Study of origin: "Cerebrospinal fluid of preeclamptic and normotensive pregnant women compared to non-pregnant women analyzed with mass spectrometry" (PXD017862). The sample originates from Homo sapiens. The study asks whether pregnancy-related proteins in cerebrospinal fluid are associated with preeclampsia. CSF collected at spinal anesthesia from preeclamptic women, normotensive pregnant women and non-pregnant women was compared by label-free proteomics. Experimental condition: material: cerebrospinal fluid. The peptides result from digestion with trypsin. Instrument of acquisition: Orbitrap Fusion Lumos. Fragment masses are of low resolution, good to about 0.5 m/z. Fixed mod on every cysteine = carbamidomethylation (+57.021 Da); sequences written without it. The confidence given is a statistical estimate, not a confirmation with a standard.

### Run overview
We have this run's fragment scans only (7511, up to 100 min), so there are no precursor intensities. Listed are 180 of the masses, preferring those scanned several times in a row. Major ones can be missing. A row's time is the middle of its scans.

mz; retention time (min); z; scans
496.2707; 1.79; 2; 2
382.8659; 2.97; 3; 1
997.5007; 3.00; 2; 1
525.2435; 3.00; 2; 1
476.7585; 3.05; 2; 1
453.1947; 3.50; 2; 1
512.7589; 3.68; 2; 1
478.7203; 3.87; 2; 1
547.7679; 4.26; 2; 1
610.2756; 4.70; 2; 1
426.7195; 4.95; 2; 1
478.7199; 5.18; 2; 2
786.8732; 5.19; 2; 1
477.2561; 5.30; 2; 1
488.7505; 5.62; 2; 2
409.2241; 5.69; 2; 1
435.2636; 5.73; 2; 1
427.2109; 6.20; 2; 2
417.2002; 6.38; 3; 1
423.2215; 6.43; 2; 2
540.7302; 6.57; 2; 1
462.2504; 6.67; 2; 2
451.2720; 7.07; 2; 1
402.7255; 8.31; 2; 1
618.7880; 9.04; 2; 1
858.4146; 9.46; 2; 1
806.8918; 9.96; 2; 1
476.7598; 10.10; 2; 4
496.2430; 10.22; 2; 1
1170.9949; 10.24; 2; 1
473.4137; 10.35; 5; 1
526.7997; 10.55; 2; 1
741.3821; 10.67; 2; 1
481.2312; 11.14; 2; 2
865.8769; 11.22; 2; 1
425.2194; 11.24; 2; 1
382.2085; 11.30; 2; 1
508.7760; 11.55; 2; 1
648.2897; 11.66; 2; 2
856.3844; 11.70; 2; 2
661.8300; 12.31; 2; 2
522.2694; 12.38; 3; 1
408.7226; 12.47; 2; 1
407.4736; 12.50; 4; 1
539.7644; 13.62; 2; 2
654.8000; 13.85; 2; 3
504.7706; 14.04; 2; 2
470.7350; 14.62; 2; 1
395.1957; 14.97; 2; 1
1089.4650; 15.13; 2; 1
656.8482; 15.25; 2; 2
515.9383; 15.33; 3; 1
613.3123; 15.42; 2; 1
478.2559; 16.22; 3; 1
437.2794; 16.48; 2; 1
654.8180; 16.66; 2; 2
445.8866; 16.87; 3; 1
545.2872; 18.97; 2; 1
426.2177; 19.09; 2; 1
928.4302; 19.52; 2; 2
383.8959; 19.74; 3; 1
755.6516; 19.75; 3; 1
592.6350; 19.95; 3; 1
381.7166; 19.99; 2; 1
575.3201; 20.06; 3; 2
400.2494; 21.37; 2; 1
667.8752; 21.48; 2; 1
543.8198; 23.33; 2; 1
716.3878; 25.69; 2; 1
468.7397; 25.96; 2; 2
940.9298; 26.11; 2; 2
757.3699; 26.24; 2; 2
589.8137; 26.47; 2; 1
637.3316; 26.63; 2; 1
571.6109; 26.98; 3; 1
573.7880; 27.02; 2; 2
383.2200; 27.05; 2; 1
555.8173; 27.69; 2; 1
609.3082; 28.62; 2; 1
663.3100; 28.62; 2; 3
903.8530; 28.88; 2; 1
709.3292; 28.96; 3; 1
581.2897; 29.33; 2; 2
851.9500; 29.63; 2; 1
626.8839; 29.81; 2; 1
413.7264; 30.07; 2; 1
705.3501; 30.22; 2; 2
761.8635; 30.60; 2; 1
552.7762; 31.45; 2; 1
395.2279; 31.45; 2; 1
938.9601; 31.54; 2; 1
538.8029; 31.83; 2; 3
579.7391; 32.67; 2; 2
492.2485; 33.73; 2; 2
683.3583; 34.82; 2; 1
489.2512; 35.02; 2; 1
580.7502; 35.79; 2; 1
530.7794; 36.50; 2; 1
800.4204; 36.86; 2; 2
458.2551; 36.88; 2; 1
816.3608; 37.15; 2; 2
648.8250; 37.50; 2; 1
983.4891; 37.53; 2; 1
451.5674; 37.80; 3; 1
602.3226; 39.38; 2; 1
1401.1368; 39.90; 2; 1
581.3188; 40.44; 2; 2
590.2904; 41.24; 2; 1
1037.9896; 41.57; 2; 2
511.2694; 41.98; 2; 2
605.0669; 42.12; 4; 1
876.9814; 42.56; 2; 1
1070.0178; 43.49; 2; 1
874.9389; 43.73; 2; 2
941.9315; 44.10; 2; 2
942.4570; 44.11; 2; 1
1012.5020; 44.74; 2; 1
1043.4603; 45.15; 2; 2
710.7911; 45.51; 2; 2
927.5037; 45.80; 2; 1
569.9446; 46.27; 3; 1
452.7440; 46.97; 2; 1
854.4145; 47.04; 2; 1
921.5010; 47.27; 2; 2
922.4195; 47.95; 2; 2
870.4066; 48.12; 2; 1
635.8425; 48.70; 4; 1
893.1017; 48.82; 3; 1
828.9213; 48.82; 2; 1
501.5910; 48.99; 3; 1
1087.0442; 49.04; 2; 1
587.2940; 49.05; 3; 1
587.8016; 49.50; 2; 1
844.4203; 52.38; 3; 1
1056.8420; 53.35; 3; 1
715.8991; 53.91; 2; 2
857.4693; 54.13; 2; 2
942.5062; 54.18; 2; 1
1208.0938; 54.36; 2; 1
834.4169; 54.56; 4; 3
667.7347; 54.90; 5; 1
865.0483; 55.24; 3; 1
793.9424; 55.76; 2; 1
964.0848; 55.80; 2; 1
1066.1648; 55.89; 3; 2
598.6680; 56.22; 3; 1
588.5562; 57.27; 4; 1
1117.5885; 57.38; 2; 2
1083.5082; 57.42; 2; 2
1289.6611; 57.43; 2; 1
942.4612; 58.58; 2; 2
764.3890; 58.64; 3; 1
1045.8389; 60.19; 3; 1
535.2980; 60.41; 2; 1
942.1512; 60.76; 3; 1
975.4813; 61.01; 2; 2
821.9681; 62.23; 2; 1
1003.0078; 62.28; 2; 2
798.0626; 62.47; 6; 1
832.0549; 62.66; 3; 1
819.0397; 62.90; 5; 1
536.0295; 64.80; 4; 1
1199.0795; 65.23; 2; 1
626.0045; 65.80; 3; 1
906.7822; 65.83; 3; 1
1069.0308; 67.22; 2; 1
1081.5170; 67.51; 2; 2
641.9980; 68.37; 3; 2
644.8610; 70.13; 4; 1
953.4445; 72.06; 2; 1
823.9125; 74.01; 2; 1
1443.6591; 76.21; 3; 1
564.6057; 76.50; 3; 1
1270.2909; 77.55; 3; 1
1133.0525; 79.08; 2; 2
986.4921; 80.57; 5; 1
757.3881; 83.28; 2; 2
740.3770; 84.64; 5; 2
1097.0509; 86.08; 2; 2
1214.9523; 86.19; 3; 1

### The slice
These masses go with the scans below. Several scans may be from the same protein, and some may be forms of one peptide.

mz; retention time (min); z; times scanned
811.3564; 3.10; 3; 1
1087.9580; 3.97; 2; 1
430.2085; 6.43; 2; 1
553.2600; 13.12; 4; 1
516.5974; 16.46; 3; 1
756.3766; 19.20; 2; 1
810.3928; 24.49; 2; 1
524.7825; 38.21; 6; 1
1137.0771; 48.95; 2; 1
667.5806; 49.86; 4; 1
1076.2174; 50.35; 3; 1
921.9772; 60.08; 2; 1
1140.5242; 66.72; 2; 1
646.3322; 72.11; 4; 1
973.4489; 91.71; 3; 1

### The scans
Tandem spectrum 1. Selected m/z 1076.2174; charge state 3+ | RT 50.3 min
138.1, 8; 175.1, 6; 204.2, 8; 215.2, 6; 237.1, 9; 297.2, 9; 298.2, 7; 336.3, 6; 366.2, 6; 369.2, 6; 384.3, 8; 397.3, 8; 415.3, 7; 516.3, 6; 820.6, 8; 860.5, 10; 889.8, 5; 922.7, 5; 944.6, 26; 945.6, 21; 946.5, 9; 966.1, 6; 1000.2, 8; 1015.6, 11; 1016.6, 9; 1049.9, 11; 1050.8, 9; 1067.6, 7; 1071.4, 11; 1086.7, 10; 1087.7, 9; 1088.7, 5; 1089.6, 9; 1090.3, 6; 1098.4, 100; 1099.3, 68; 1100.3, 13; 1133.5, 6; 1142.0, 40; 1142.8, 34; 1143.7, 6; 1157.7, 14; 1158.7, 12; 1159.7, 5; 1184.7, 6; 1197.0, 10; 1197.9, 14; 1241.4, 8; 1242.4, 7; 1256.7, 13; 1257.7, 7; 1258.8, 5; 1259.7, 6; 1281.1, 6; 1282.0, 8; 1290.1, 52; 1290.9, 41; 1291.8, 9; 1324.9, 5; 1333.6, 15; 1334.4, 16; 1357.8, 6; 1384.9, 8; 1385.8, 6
Putative peptide: VDLSFSPAQSPPASHAHLQVAAAPQSLCALR
Est. probability: 99%
Could also be: none close
Source protein: Pregnancy zone protein (PZP, P20742)
Identified fragments:
y21^2 1098.4
y25^2 1290.1
y22^2 or b23^2 1142.0
y8 944.6
y26^2 1333.6
y11 1157.7
y12 1256.7
y11 M+1 1158.7
y9 1015.6
y20^2 1049.9
b21^2 1071.4
y10 1086.7
y9 M+1 1016.6
y10 M+1 1087.7
b4-H2O 397.3
y13 1384.9
y24^2 1241.4
y12 M+1 1257.7
b4 415.3
y13 M+1 1385.8
y1 175.1
b2 215.2

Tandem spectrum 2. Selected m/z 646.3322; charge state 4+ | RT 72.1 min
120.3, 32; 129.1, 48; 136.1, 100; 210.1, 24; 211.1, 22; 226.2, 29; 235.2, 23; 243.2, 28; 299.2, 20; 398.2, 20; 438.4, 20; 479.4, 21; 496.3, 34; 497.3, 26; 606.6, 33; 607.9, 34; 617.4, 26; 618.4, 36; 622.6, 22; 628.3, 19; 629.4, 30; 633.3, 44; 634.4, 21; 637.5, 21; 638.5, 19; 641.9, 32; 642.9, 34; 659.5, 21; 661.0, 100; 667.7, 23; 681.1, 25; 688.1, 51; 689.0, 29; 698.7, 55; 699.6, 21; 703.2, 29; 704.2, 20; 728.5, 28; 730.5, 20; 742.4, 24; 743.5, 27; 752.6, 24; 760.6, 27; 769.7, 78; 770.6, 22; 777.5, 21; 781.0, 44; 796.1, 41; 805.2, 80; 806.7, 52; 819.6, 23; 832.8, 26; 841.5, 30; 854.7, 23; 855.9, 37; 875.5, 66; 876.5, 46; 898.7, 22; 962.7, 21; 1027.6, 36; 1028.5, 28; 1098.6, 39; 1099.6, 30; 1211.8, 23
Putative peptide: NKPGVYTDVAYYLAWIREHTVS
Est. probability: 99%
Could also be: none close
Source protein: Coagulation factor XII (F12, P00748)
Identified fragments:
imm. Y 136.1
y13^2 805.2
y12^2 769.7
b8 875.5
y11^2 688.1
b8 M+1 876.5
y20^3 781.0
y9 1098.6
y8 1027.6
b5 496.3
y10^2 606.6
precursor-H2O^4 641.9
y9 M+1 1099.6
y7 841.5
b2-NH3 226.2
b2 243.2
y6 728.5
b7 or y12-H2O^2 760.6
y10 1211.8
y14^2 854.7
b6 659.5
y16^2 962.7
b8^2 438.4

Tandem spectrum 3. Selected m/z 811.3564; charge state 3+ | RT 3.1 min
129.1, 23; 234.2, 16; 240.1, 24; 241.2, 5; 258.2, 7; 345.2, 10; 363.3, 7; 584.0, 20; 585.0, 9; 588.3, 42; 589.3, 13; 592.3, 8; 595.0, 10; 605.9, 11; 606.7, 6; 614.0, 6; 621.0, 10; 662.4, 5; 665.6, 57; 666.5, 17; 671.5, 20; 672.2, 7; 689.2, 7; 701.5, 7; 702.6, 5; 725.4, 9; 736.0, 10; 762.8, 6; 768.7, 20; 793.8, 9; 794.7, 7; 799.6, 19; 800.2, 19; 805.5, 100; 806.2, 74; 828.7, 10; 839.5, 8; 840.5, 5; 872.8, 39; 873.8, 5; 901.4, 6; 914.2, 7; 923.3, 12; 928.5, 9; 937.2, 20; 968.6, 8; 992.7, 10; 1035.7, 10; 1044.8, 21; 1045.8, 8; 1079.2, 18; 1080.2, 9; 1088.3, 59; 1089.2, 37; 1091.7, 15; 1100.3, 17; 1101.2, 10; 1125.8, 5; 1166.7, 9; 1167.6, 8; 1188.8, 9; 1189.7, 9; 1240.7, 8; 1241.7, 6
Putative peptide: EKSSQESGEETGSQENHPQESK
Est. probability: 99%
Could also be: none close
Source protein: Secretogranin-1 (CHGB, P05060)
Identified fragments:
precursor-H2O^3 805.5
y20^2 1088.3
y5 588.3
y16^2 872.8
b2-H2O 240.1
y1-H2O 129.1
y19^2 1044.8
y21^3 768.7
y12^2 or b6-H2O 671.5
y17^2 937.2
y20-H2O^2 1079.2
b20^2 1100.3
y2 234.2
y5 M+1 589.3
b17^2 923.3
b19^2 or y19-H2O^2 1035.7
y13^2 736.0
y11^2 621.0
y6 725.4
y11 1240.7
y10^2 592.3
y7 839.5
y8 968.6
y3 363.3
b2 258.2
b6 689.2
y11 M+1 1241.7

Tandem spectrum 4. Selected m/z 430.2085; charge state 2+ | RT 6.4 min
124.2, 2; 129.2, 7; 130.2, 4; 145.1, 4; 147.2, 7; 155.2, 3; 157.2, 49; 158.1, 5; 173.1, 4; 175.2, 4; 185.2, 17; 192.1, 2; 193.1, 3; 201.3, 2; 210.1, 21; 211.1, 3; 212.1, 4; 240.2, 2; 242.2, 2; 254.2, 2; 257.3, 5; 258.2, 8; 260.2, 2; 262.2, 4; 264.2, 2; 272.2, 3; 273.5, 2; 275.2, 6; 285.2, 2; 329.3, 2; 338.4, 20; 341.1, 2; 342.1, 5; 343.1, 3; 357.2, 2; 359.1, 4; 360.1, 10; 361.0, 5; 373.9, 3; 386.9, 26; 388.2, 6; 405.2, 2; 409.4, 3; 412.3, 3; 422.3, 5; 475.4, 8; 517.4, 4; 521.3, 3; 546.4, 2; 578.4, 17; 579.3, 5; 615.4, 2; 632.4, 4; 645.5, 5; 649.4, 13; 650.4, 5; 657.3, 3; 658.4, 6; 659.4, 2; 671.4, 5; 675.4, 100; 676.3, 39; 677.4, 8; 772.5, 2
Putative peptide: SPPGVCSR
Est. probability: 99%
Could also be: none close
Source protein: Alpha-2-antiplasmin (SERPINF2, P08697)
Identified fragments:
y6 675.4
a2 157.2
y6 M+1 676.3
y7^2 386.9
y6^2 338.4
b2 185.2
y5 578.4
y6-NH3 658.4
y3 422.3
y5 M+1 579.3
y1 175.2
y2 262.2
y4 521.3
y3-NH3 405.2
b3-H2O 264.2
y7 772.5
a3 254.2
y6-NH3 M+1 659.4

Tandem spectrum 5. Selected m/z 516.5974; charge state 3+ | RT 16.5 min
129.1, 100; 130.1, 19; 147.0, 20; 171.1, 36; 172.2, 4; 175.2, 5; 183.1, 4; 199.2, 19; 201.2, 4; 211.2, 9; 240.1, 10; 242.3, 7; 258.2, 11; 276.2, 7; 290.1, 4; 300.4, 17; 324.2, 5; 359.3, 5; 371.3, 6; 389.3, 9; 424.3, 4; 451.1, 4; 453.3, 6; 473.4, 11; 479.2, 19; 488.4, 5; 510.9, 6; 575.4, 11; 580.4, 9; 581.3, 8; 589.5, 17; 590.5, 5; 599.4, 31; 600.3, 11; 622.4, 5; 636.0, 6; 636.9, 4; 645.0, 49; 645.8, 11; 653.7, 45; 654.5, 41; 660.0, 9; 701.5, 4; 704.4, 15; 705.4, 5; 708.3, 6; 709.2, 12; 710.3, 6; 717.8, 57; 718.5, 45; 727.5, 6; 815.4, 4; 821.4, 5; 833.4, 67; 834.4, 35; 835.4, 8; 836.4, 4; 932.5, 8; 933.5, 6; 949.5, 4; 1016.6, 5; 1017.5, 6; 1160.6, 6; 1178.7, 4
Putative peptide: EKAQAAQSESELQK selected as M+1
Est. probability: 35%
Could also be: ISALENSKNSDLEK (prob. 15%); EKAQAAQSESELQ(deam)K (prob. 15%)
Source protein: Coiled-coil domain-containing protein 171 (CCDC171, Q6TFL3), if the peptide is right
Identified fragments for the first candidate:
y1-H2O 129.1
b6 599.4
y1 147.0
b6^2 300.4
b6 M+1 600.3
y13^3 473.4
b2 258.2
b2-H2O 240.1
b11^2 580.4
b7 727.5
y3-NH3 371.3

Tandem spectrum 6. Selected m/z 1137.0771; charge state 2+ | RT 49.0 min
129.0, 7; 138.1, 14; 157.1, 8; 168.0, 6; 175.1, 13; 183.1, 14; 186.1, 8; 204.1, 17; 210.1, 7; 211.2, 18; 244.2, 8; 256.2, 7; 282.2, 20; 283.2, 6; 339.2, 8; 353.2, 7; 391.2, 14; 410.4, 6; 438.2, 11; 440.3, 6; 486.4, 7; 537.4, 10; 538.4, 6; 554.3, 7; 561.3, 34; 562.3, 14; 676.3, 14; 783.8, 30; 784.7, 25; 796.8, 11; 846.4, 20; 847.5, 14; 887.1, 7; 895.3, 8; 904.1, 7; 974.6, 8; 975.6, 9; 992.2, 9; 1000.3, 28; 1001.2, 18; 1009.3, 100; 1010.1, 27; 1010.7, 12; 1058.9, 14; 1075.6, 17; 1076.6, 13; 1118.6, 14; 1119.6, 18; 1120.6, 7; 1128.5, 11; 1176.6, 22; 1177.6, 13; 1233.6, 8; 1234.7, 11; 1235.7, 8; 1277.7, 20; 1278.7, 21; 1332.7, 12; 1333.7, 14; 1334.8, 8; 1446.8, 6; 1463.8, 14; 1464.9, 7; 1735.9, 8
Putative peptide: no peptide assigned

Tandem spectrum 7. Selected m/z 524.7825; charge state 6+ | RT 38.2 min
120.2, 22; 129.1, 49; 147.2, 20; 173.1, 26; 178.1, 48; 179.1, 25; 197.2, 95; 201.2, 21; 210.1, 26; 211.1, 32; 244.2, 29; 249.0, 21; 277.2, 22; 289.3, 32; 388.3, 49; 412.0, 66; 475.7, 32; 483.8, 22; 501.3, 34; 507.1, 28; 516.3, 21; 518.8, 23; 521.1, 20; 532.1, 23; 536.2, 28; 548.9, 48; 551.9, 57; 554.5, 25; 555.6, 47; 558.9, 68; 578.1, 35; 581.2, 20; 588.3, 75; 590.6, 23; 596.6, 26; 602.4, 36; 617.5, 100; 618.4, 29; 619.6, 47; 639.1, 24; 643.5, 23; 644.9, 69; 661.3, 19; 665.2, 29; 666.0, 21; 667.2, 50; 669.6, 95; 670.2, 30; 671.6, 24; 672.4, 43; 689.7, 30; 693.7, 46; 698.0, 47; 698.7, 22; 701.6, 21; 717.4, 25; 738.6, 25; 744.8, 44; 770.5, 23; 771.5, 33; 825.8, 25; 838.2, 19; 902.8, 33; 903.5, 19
Putative peptide: EILNSLDKEAVKEDNLVHWERPQRPK
Est. probability: 90%
Could also be: none close
Source protein: Pregnancy zone protein (PZP, P20742)
Identified fragments:
y9^2 617.5
y15^3 644.9
y1-H2O 129.1
y18^3 744.8
y14^2 902.8
b6 670.2
y2 244.2
y17^3 701.6
y1 147.2
y13^2 838.2

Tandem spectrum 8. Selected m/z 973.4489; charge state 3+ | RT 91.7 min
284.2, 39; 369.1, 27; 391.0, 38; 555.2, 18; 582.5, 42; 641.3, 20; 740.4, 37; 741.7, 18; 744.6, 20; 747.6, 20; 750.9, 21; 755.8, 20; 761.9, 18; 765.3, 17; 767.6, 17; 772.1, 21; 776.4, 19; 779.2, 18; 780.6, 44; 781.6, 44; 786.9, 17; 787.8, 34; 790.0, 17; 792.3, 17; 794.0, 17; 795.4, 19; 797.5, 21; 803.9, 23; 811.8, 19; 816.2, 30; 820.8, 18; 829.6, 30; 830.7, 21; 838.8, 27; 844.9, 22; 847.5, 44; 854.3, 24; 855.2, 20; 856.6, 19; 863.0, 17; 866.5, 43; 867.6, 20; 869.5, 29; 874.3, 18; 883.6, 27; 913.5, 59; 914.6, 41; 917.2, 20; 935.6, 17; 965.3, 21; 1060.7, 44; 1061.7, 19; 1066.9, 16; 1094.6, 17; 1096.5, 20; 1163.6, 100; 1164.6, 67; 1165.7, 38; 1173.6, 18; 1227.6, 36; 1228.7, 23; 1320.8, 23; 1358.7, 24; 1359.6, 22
Putative peptide: AEPAGSAVPAQSRPCVDCHAFEFMQR
Est. probability: 75%
Could also be: none close
Source protein: NELL2-interacting cell ontogeny regulator 1 (NICOL1, Q5BLP8), if the peptide is right
Identified fragments:
b17^2 847.5
b15^2 740.4
b4 369.1
y19^3 779.2
b16^2 790.0

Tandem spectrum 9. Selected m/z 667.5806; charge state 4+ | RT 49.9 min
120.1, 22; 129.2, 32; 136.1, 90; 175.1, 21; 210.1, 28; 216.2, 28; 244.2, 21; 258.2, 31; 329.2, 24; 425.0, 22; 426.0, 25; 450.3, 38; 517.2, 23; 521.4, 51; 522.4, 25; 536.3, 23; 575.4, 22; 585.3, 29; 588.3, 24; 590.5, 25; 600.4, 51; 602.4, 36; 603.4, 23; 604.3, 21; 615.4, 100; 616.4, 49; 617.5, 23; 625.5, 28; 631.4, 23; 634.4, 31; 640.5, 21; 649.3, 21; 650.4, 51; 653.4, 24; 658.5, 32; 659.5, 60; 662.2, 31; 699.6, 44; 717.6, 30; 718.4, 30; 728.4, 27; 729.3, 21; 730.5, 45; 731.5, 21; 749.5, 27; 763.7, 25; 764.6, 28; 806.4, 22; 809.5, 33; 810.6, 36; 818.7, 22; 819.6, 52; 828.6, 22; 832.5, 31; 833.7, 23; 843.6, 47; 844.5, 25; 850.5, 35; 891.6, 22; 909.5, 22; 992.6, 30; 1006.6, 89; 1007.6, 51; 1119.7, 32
Putative peptide: AHQLAIDTYQEFEETYIPKDQK
Est. probability: 99%
Could also be: none close
Source protein: Chorionic somatomammotropin hormone 1 (CSH1, P0DML2) (or a close relative)
Identified fragments:
y5 615.4
imm. Y 136.1
b5 521.4
y5 M+1 616.4
y11^2 699.6
b4 450.3
b8 850.5
y1-H2O 129.2
b6 634.4
y8 992.6
y6 728.4
b7 749.5
b8^2 426.0
y7 891.6
y14^2 909.5
imm. F 120.1
y15^3 640.5

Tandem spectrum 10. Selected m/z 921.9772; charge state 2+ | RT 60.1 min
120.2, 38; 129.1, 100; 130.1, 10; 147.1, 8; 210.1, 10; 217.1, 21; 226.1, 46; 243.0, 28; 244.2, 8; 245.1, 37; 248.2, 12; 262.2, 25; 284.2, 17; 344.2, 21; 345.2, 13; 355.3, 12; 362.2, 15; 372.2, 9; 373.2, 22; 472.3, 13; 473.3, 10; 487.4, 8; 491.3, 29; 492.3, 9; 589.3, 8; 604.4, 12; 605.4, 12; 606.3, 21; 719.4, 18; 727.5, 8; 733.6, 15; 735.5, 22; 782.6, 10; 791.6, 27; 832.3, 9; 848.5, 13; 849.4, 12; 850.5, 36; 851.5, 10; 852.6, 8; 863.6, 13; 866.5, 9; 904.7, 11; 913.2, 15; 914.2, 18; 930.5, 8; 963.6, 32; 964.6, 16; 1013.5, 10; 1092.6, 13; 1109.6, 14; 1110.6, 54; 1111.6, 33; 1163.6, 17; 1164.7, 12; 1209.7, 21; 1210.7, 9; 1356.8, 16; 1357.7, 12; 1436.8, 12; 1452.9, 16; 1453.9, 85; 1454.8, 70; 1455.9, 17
Putative peptide: KLFAGINSVCFDEKSK
Est. probability: 80%
Could also be: none close
Identified fragments:
y1-H2O 129.1
imm. F 120.2
y4 491.3
y3-H2O 344.2
y5 606.3
y2-NH3 217.1
y3 362.2
y13-H2O 1436.8
y4 M+1 492.3
b3-NH3 372.2
y1 147.1
b7-NH3 727.5
b9 930.5
y5-NH3 589.3

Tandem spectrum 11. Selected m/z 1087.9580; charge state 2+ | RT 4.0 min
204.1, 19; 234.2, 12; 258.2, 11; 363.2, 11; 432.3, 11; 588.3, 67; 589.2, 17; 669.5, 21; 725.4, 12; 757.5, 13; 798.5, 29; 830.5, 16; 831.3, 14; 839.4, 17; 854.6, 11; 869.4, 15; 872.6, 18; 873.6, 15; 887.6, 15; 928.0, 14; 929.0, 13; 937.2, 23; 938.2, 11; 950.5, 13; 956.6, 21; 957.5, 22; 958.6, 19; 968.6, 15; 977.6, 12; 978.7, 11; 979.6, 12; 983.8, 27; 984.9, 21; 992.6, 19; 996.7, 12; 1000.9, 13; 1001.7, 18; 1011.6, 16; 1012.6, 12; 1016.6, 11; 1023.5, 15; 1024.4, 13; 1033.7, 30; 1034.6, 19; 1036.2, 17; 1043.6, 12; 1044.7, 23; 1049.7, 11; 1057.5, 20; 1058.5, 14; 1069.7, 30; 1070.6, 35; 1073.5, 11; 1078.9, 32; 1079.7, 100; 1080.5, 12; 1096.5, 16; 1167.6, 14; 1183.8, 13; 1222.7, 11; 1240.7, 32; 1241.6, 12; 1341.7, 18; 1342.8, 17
Relative to scan 3, the neutral mass is about 257.15 Da lighter. Recurring here: scan 3's y5, y6, y7, y8, y11, y16^2, y17^2 and y19^2. Moved by the same mass: that scan's b6 to 432.3 (b4 here).
Putative peptide: SSQESGEETGSQENHPQESK
Est. probability: 99%
Could also be: none close
Source protein: Secretogranin-1 (CHGB, P05060)
Identified fragments:
y5 588.3
precursor-H2O^2 1078.9
y11 1240.7
y19^2 1044.7
y17^2 937.2
b10 992.6
y12 1341.7
y16^2 872.6
y5 M+1 589.2
y12 M+1 1342.8
y7 839.4
y9 1096.5
y8 968.6
y10 1183.8
y8-H2O 950.5
y6 725.4
y11 M+1 1241.6
y2 234.2
b4 432.3
y3 363.2
y11-H2O 1222.7

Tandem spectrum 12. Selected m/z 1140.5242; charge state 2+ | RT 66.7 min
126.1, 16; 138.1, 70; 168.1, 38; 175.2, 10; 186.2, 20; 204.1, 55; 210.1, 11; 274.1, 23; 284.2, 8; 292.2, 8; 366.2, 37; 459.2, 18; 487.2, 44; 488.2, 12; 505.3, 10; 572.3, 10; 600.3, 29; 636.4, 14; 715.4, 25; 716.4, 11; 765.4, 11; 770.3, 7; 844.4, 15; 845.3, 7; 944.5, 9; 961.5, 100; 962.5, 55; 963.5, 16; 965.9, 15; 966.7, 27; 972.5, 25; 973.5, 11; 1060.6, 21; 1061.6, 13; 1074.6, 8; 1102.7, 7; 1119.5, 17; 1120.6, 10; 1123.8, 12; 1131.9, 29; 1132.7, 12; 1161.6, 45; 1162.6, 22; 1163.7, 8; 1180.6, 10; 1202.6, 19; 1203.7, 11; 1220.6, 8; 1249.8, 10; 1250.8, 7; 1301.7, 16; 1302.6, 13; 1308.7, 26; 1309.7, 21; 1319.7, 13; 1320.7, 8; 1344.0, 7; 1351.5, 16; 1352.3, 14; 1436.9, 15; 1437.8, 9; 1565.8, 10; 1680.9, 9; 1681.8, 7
Putative peptide: DSFHLDEQFTVPVEMMQAR
Est. probability: 99%
Could also be: none close
Source protein: Alpha-2-antiplasmin (SERPINF2, P08697)
Identified fragments:
y8 961.5
y8 M+1 962.5
y10 1161.6
b4 487.2
precursor-H2O^2 1131.9
b5 600.3
y11 1308.7
b8 972.5
b6 715.4
y10 M+1 1162.6
y9 1060.6
y11 M+1 1309.7
b10-H2O 1202.6
a4 459.2
b9 1119.5
b11-H2O 1301.7
b7 844.4
y16^2 965.9
y12 1436.9
y5 636.4
y9 M+1 1061.6
b11 1319.7
b10-H2O M+1 1203.7
y6 765.4
b6 M+1 716.4
b8 M+1 973.5
a5 572.3
y4 505.3
y1 175.2
b9 M+1 1120.6
y13 1565.8
y12 M+1 1437.8
y14 1680.9
a8 or y8-NH3 944.5
b11 M+1 1320.7
b10 1220.6
b7 M+1 845.3
y14 M+1 1681.8

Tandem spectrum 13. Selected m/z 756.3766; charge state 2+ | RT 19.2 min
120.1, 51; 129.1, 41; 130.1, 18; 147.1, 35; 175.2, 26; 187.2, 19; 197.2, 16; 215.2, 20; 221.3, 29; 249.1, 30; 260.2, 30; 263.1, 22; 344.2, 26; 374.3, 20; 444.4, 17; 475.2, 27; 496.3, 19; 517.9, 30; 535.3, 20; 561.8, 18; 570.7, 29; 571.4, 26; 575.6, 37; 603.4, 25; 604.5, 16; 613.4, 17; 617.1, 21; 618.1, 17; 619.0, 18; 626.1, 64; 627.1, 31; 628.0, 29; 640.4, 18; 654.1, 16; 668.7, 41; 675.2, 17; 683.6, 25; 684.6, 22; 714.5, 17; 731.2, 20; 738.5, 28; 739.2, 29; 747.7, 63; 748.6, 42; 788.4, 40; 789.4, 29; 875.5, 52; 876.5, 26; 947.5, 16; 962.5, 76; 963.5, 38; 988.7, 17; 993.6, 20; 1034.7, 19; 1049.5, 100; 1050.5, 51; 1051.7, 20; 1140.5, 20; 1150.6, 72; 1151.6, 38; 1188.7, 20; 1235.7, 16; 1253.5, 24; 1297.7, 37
Putative peptide: LTFTSSSGQQTAQR
Est. probability: 99%
Could also be: none close
Source protein: Complement C3 (C3, P01024)
Identified fragments:
y10 1049.5
y9 962.5
y11 1150.6
precursor-H2O^2 747.7
y8 875.5
y10 M+1 1050.5
imm. F 120.1
y7 788.4
y9 M+1 963.5
y11 M+1 1151.6
y12 1297.7
y4 475.2
b3-H2O 344.2
y8 M+1 876.5
y1 175.2
y5 603.4
y3 374.3
b2 215.2
a2 187.2
y6-NH3 714.5
b2-H2O 197.2

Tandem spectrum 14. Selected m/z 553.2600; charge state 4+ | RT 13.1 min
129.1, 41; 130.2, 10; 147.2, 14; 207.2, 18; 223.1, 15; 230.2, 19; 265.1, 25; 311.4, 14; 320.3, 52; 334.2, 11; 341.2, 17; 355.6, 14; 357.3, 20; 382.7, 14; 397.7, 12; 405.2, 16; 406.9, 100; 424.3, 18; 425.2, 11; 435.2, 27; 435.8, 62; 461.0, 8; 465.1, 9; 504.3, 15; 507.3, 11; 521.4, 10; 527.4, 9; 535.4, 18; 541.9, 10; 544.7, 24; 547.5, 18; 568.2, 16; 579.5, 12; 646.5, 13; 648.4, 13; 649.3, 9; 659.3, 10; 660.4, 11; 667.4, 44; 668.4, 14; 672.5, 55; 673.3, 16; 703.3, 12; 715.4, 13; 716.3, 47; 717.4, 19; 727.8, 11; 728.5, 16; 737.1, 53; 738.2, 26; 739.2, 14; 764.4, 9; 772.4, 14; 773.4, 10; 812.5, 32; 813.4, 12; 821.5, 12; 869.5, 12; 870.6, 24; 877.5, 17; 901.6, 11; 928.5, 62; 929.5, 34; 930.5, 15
Putative peptide: KEPQGVVYEDVPDDTEDFK
Est. probability: 90%
Could also be: none close
Source protein: Transient receptor potential cation channel subfamily A member 1 (TRPA1, O75762)
Identified fragments:
y16^2 928.5
y12^2 737.1
b6^2 or y5^2 320.3
y1-H2O 129.1
a2 230.2
y1 147.2
y7 869.5
b8 or b16^2 901.6

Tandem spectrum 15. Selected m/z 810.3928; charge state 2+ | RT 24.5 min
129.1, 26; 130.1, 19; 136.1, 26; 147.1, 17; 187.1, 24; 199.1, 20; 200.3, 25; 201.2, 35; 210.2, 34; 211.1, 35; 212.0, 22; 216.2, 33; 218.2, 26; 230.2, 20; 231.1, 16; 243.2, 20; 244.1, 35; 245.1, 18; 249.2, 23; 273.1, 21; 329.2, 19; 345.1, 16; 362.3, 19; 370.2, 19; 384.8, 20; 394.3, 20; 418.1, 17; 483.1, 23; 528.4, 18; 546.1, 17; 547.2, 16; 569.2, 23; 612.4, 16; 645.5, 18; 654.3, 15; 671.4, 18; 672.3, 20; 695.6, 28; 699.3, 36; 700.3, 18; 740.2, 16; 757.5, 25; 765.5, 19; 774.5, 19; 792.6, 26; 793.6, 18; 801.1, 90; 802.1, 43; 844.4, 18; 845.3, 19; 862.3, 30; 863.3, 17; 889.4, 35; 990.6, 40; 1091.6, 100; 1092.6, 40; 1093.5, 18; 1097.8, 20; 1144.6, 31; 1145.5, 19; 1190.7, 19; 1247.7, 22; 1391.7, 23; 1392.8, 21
Putative peptide: EEAADRSSEAGSRVR
Est. probability: 45%
Could also be: none close
Source protein: Serine/threonine/tyrosine-interacting-like protein 2 (STYXL2, Q5VZP5), if the peptide is right
Identified fragments:
precursor-H2O^2 801.1
b6 672.3
y7 774.5
y6 645.5
y8-NH3 844.4
b6-H2O 654.3

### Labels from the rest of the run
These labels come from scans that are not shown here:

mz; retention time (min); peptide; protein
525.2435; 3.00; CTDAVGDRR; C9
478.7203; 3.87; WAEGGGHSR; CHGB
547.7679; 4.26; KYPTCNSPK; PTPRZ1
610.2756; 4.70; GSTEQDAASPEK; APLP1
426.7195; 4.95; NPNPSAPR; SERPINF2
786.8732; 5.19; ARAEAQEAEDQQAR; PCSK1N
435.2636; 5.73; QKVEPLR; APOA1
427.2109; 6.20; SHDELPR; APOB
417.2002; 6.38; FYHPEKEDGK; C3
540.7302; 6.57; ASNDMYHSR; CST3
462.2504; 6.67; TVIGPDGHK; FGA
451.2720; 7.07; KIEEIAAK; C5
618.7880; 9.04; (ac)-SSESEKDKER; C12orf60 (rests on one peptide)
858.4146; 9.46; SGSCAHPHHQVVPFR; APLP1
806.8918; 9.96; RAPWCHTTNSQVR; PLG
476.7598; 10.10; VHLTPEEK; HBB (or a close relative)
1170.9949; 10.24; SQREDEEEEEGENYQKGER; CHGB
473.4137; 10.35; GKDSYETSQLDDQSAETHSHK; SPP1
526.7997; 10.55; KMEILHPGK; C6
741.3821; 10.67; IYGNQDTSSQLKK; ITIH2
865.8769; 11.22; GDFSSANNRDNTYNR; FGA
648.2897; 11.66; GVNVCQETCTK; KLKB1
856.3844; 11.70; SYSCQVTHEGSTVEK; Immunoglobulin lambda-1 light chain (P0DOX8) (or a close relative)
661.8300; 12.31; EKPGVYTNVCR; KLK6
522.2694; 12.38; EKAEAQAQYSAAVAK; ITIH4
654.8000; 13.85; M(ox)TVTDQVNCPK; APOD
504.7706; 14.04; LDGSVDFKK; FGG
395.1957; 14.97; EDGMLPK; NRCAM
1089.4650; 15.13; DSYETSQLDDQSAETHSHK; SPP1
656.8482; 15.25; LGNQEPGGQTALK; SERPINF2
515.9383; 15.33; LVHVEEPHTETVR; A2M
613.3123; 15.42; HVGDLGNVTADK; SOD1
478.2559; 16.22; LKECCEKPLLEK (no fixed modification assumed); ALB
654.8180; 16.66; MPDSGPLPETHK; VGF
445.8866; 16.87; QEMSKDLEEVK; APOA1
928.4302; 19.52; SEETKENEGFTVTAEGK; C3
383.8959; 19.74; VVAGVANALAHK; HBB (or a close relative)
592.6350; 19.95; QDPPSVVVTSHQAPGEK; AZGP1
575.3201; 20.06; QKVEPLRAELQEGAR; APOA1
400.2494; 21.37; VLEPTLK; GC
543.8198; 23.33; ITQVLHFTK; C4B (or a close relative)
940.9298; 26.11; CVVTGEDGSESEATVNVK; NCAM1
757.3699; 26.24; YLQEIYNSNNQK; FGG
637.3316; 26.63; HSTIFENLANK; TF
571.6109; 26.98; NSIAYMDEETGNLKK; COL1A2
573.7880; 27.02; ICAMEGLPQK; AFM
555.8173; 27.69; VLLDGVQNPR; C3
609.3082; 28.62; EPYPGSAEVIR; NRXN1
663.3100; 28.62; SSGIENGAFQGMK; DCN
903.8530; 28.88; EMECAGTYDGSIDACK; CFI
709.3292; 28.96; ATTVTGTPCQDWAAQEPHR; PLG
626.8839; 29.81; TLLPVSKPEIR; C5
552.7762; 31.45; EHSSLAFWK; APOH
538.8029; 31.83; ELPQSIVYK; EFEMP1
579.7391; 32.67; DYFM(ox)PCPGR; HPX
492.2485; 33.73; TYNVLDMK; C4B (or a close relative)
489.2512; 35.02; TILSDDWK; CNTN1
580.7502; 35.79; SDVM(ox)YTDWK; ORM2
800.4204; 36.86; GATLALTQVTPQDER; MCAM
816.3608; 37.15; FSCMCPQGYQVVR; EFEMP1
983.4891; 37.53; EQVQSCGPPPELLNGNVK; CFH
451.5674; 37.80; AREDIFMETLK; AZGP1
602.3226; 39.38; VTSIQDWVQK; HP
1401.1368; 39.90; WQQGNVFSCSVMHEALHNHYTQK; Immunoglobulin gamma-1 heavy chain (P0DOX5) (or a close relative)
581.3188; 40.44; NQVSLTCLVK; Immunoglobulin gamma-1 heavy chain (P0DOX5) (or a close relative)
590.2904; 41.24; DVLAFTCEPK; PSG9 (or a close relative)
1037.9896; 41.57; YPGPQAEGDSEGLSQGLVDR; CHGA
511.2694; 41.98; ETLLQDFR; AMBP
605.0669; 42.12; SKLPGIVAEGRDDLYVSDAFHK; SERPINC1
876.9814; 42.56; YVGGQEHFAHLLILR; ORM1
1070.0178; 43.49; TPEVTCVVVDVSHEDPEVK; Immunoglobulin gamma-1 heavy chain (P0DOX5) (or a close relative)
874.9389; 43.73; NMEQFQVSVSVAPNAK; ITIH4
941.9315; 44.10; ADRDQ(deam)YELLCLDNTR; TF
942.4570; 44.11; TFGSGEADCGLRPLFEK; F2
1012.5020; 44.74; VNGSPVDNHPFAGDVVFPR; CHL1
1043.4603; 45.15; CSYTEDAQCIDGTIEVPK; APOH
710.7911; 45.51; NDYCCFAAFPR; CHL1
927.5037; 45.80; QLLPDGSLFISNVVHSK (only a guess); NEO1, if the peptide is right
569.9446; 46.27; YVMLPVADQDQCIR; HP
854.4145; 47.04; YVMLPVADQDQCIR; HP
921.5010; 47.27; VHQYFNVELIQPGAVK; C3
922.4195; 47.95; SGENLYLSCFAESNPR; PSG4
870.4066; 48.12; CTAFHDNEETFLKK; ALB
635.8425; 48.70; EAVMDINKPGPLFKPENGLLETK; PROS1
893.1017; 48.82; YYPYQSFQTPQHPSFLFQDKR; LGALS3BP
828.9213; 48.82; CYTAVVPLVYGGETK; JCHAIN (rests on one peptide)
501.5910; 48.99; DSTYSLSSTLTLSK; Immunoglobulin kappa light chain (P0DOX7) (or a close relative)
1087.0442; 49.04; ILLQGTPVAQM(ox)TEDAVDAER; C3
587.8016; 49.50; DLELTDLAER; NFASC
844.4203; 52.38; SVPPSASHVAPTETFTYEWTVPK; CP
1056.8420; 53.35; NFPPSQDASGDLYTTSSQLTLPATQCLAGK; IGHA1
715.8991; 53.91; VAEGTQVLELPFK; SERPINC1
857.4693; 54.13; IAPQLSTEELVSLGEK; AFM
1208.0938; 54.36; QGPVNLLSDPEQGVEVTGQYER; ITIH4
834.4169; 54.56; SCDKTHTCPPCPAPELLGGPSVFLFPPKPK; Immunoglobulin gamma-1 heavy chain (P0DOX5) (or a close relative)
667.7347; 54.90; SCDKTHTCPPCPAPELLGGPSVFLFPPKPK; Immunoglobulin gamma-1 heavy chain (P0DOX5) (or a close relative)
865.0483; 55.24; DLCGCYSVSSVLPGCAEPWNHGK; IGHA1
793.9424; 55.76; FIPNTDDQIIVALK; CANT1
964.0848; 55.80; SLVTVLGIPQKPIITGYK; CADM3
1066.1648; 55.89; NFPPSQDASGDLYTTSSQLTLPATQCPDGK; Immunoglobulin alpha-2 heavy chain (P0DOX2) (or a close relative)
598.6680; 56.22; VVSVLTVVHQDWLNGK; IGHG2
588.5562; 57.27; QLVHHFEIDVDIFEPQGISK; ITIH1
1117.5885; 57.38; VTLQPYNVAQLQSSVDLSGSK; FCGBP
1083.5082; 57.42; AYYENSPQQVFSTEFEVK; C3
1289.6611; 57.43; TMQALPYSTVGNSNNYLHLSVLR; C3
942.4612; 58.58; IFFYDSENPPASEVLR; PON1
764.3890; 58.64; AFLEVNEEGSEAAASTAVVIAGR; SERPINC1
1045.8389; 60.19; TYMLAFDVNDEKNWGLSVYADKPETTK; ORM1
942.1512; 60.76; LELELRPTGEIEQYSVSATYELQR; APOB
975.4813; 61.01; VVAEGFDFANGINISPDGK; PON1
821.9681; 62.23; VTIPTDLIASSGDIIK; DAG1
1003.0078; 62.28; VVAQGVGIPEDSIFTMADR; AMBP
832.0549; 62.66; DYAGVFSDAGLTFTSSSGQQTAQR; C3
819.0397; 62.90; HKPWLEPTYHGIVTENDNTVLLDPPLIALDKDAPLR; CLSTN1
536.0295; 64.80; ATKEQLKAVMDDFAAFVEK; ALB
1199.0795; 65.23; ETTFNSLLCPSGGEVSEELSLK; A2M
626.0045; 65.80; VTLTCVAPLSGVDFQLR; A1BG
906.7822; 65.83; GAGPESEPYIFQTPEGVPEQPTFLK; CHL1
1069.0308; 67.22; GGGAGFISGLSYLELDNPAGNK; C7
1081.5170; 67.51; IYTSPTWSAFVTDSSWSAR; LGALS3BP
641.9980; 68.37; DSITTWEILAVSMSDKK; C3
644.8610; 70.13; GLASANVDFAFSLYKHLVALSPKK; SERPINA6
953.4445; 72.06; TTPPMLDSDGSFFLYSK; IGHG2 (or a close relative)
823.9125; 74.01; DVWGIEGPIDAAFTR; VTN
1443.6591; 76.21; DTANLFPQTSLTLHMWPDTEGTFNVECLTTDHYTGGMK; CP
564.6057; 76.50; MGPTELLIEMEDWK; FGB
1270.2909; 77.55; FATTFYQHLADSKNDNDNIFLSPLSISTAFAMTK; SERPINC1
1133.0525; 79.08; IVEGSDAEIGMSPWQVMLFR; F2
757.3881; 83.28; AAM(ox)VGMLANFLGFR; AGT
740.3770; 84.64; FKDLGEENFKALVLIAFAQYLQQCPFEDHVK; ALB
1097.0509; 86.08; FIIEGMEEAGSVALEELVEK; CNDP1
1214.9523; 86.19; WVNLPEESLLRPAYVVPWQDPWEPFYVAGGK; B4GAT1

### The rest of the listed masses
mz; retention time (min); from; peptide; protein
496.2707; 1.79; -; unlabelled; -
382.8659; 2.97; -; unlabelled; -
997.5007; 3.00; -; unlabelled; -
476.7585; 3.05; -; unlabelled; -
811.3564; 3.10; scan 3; EKSSQESGEETGSQENHPQESK; CHGB
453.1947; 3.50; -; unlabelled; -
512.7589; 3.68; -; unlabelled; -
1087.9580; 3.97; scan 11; SSQESGEETGSQENHPQESK; CHGB
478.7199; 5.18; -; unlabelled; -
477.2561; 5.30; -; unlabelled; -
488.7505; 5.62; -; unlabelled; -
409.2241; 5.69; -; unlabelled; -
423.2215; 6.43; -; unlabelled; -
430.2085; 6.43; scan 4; SPPGVCSR; SERPINF2
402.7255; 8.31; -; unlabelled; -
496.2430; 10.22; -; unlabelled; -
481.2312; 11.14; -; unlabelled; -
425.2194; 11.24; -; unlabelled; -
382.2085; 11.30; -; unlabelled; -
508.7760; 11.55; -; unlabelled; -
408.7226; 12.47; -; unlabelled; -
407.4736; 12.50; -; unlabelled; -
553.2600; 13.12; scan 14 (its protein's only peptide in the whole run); KEPQGVVYEDVPDDTEDFK; TRPA1 (rests on one peptide)
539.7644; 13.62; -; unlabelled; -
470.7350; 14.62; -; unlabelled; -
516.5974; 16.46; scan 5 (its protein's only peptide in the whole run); EKAQAAQSESELQK selected as M+1 (only a guess); CCDC171, if the peptide is right (rests on one peptide)
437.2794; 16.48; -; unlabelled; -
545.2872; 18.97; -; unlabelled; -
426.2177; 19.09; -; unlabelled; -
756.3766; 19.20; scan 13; LTFTSSSGQQTAQR; C3
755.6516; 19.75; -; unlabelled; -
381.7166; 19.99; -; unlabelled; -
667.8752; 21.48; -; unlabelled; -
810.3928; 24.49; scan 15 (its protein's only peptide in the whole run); EEAADRSSEAGSRVR (only a guess); STYXL2, if the peptide is right (rests on one peptide)
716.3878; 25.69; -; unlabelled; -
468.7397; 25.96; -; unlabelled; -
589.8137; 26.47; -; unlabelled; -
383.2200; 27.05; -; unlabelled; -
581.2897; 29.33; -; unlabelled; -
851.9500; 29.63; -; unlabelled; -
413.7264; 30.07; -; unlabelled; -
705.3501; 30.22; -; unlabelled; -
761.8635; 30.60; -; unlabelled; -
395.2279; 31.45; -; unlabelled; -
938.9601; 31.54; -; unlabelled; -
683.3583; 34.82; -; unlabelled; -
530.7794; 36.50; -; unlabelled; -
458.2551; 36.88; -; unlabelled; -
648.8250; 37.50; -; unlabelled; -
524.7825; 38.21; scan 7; EILNSLDKEAVKEDNLVHWERPQRPK; PZP
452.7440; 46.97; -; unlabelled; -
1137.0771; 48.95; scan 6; unlabelled; -
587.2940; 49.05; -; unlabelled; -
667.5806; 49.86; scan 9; AHQLAIDTYQEFEETYIPKDQK; CSH1 (or a close relative)
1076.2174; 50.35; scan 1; VDLSFSPAQSPPASHAHLQVAAAPQSLCALR; PZP
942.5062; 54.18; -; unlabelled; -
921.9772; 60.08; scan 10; KLFAGINSVCFDEKSK (uncertain); -
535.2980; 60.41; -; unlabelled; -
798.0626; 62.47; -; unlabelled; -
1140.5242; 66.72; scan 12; DSFHLDEQFTVPVEMMQAR; SERPINF2
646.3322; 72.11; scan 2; NKPGVYTDVAYYLAWIREHTVS; F12
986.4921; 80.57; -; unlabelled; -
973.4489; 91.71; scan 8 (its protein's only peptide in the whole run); AEPAGSAVPAQSRPCVDCHAFEFMQR (uncertain); NICOL1, if the peptide is right (rests on one peptide)

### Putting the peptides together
- Scans 1 and 7: 2 peptides of Pregnancy zone protein (PZP, P20742). These scans cover residues 564-594 and 1171-1196 of its 1482 residues.
- Scans 3 and 11: 2 peptides of Secretogranin-1 (CHGB, P05060). These scans cover residues 233-254 of its 677 residues.
- Scans 4 and 12: 2 peptides of Alpha-2-antiplasmin (SERPINF2, P08697). These scans cover residues 65-72 and 253-271 of its 491 residues.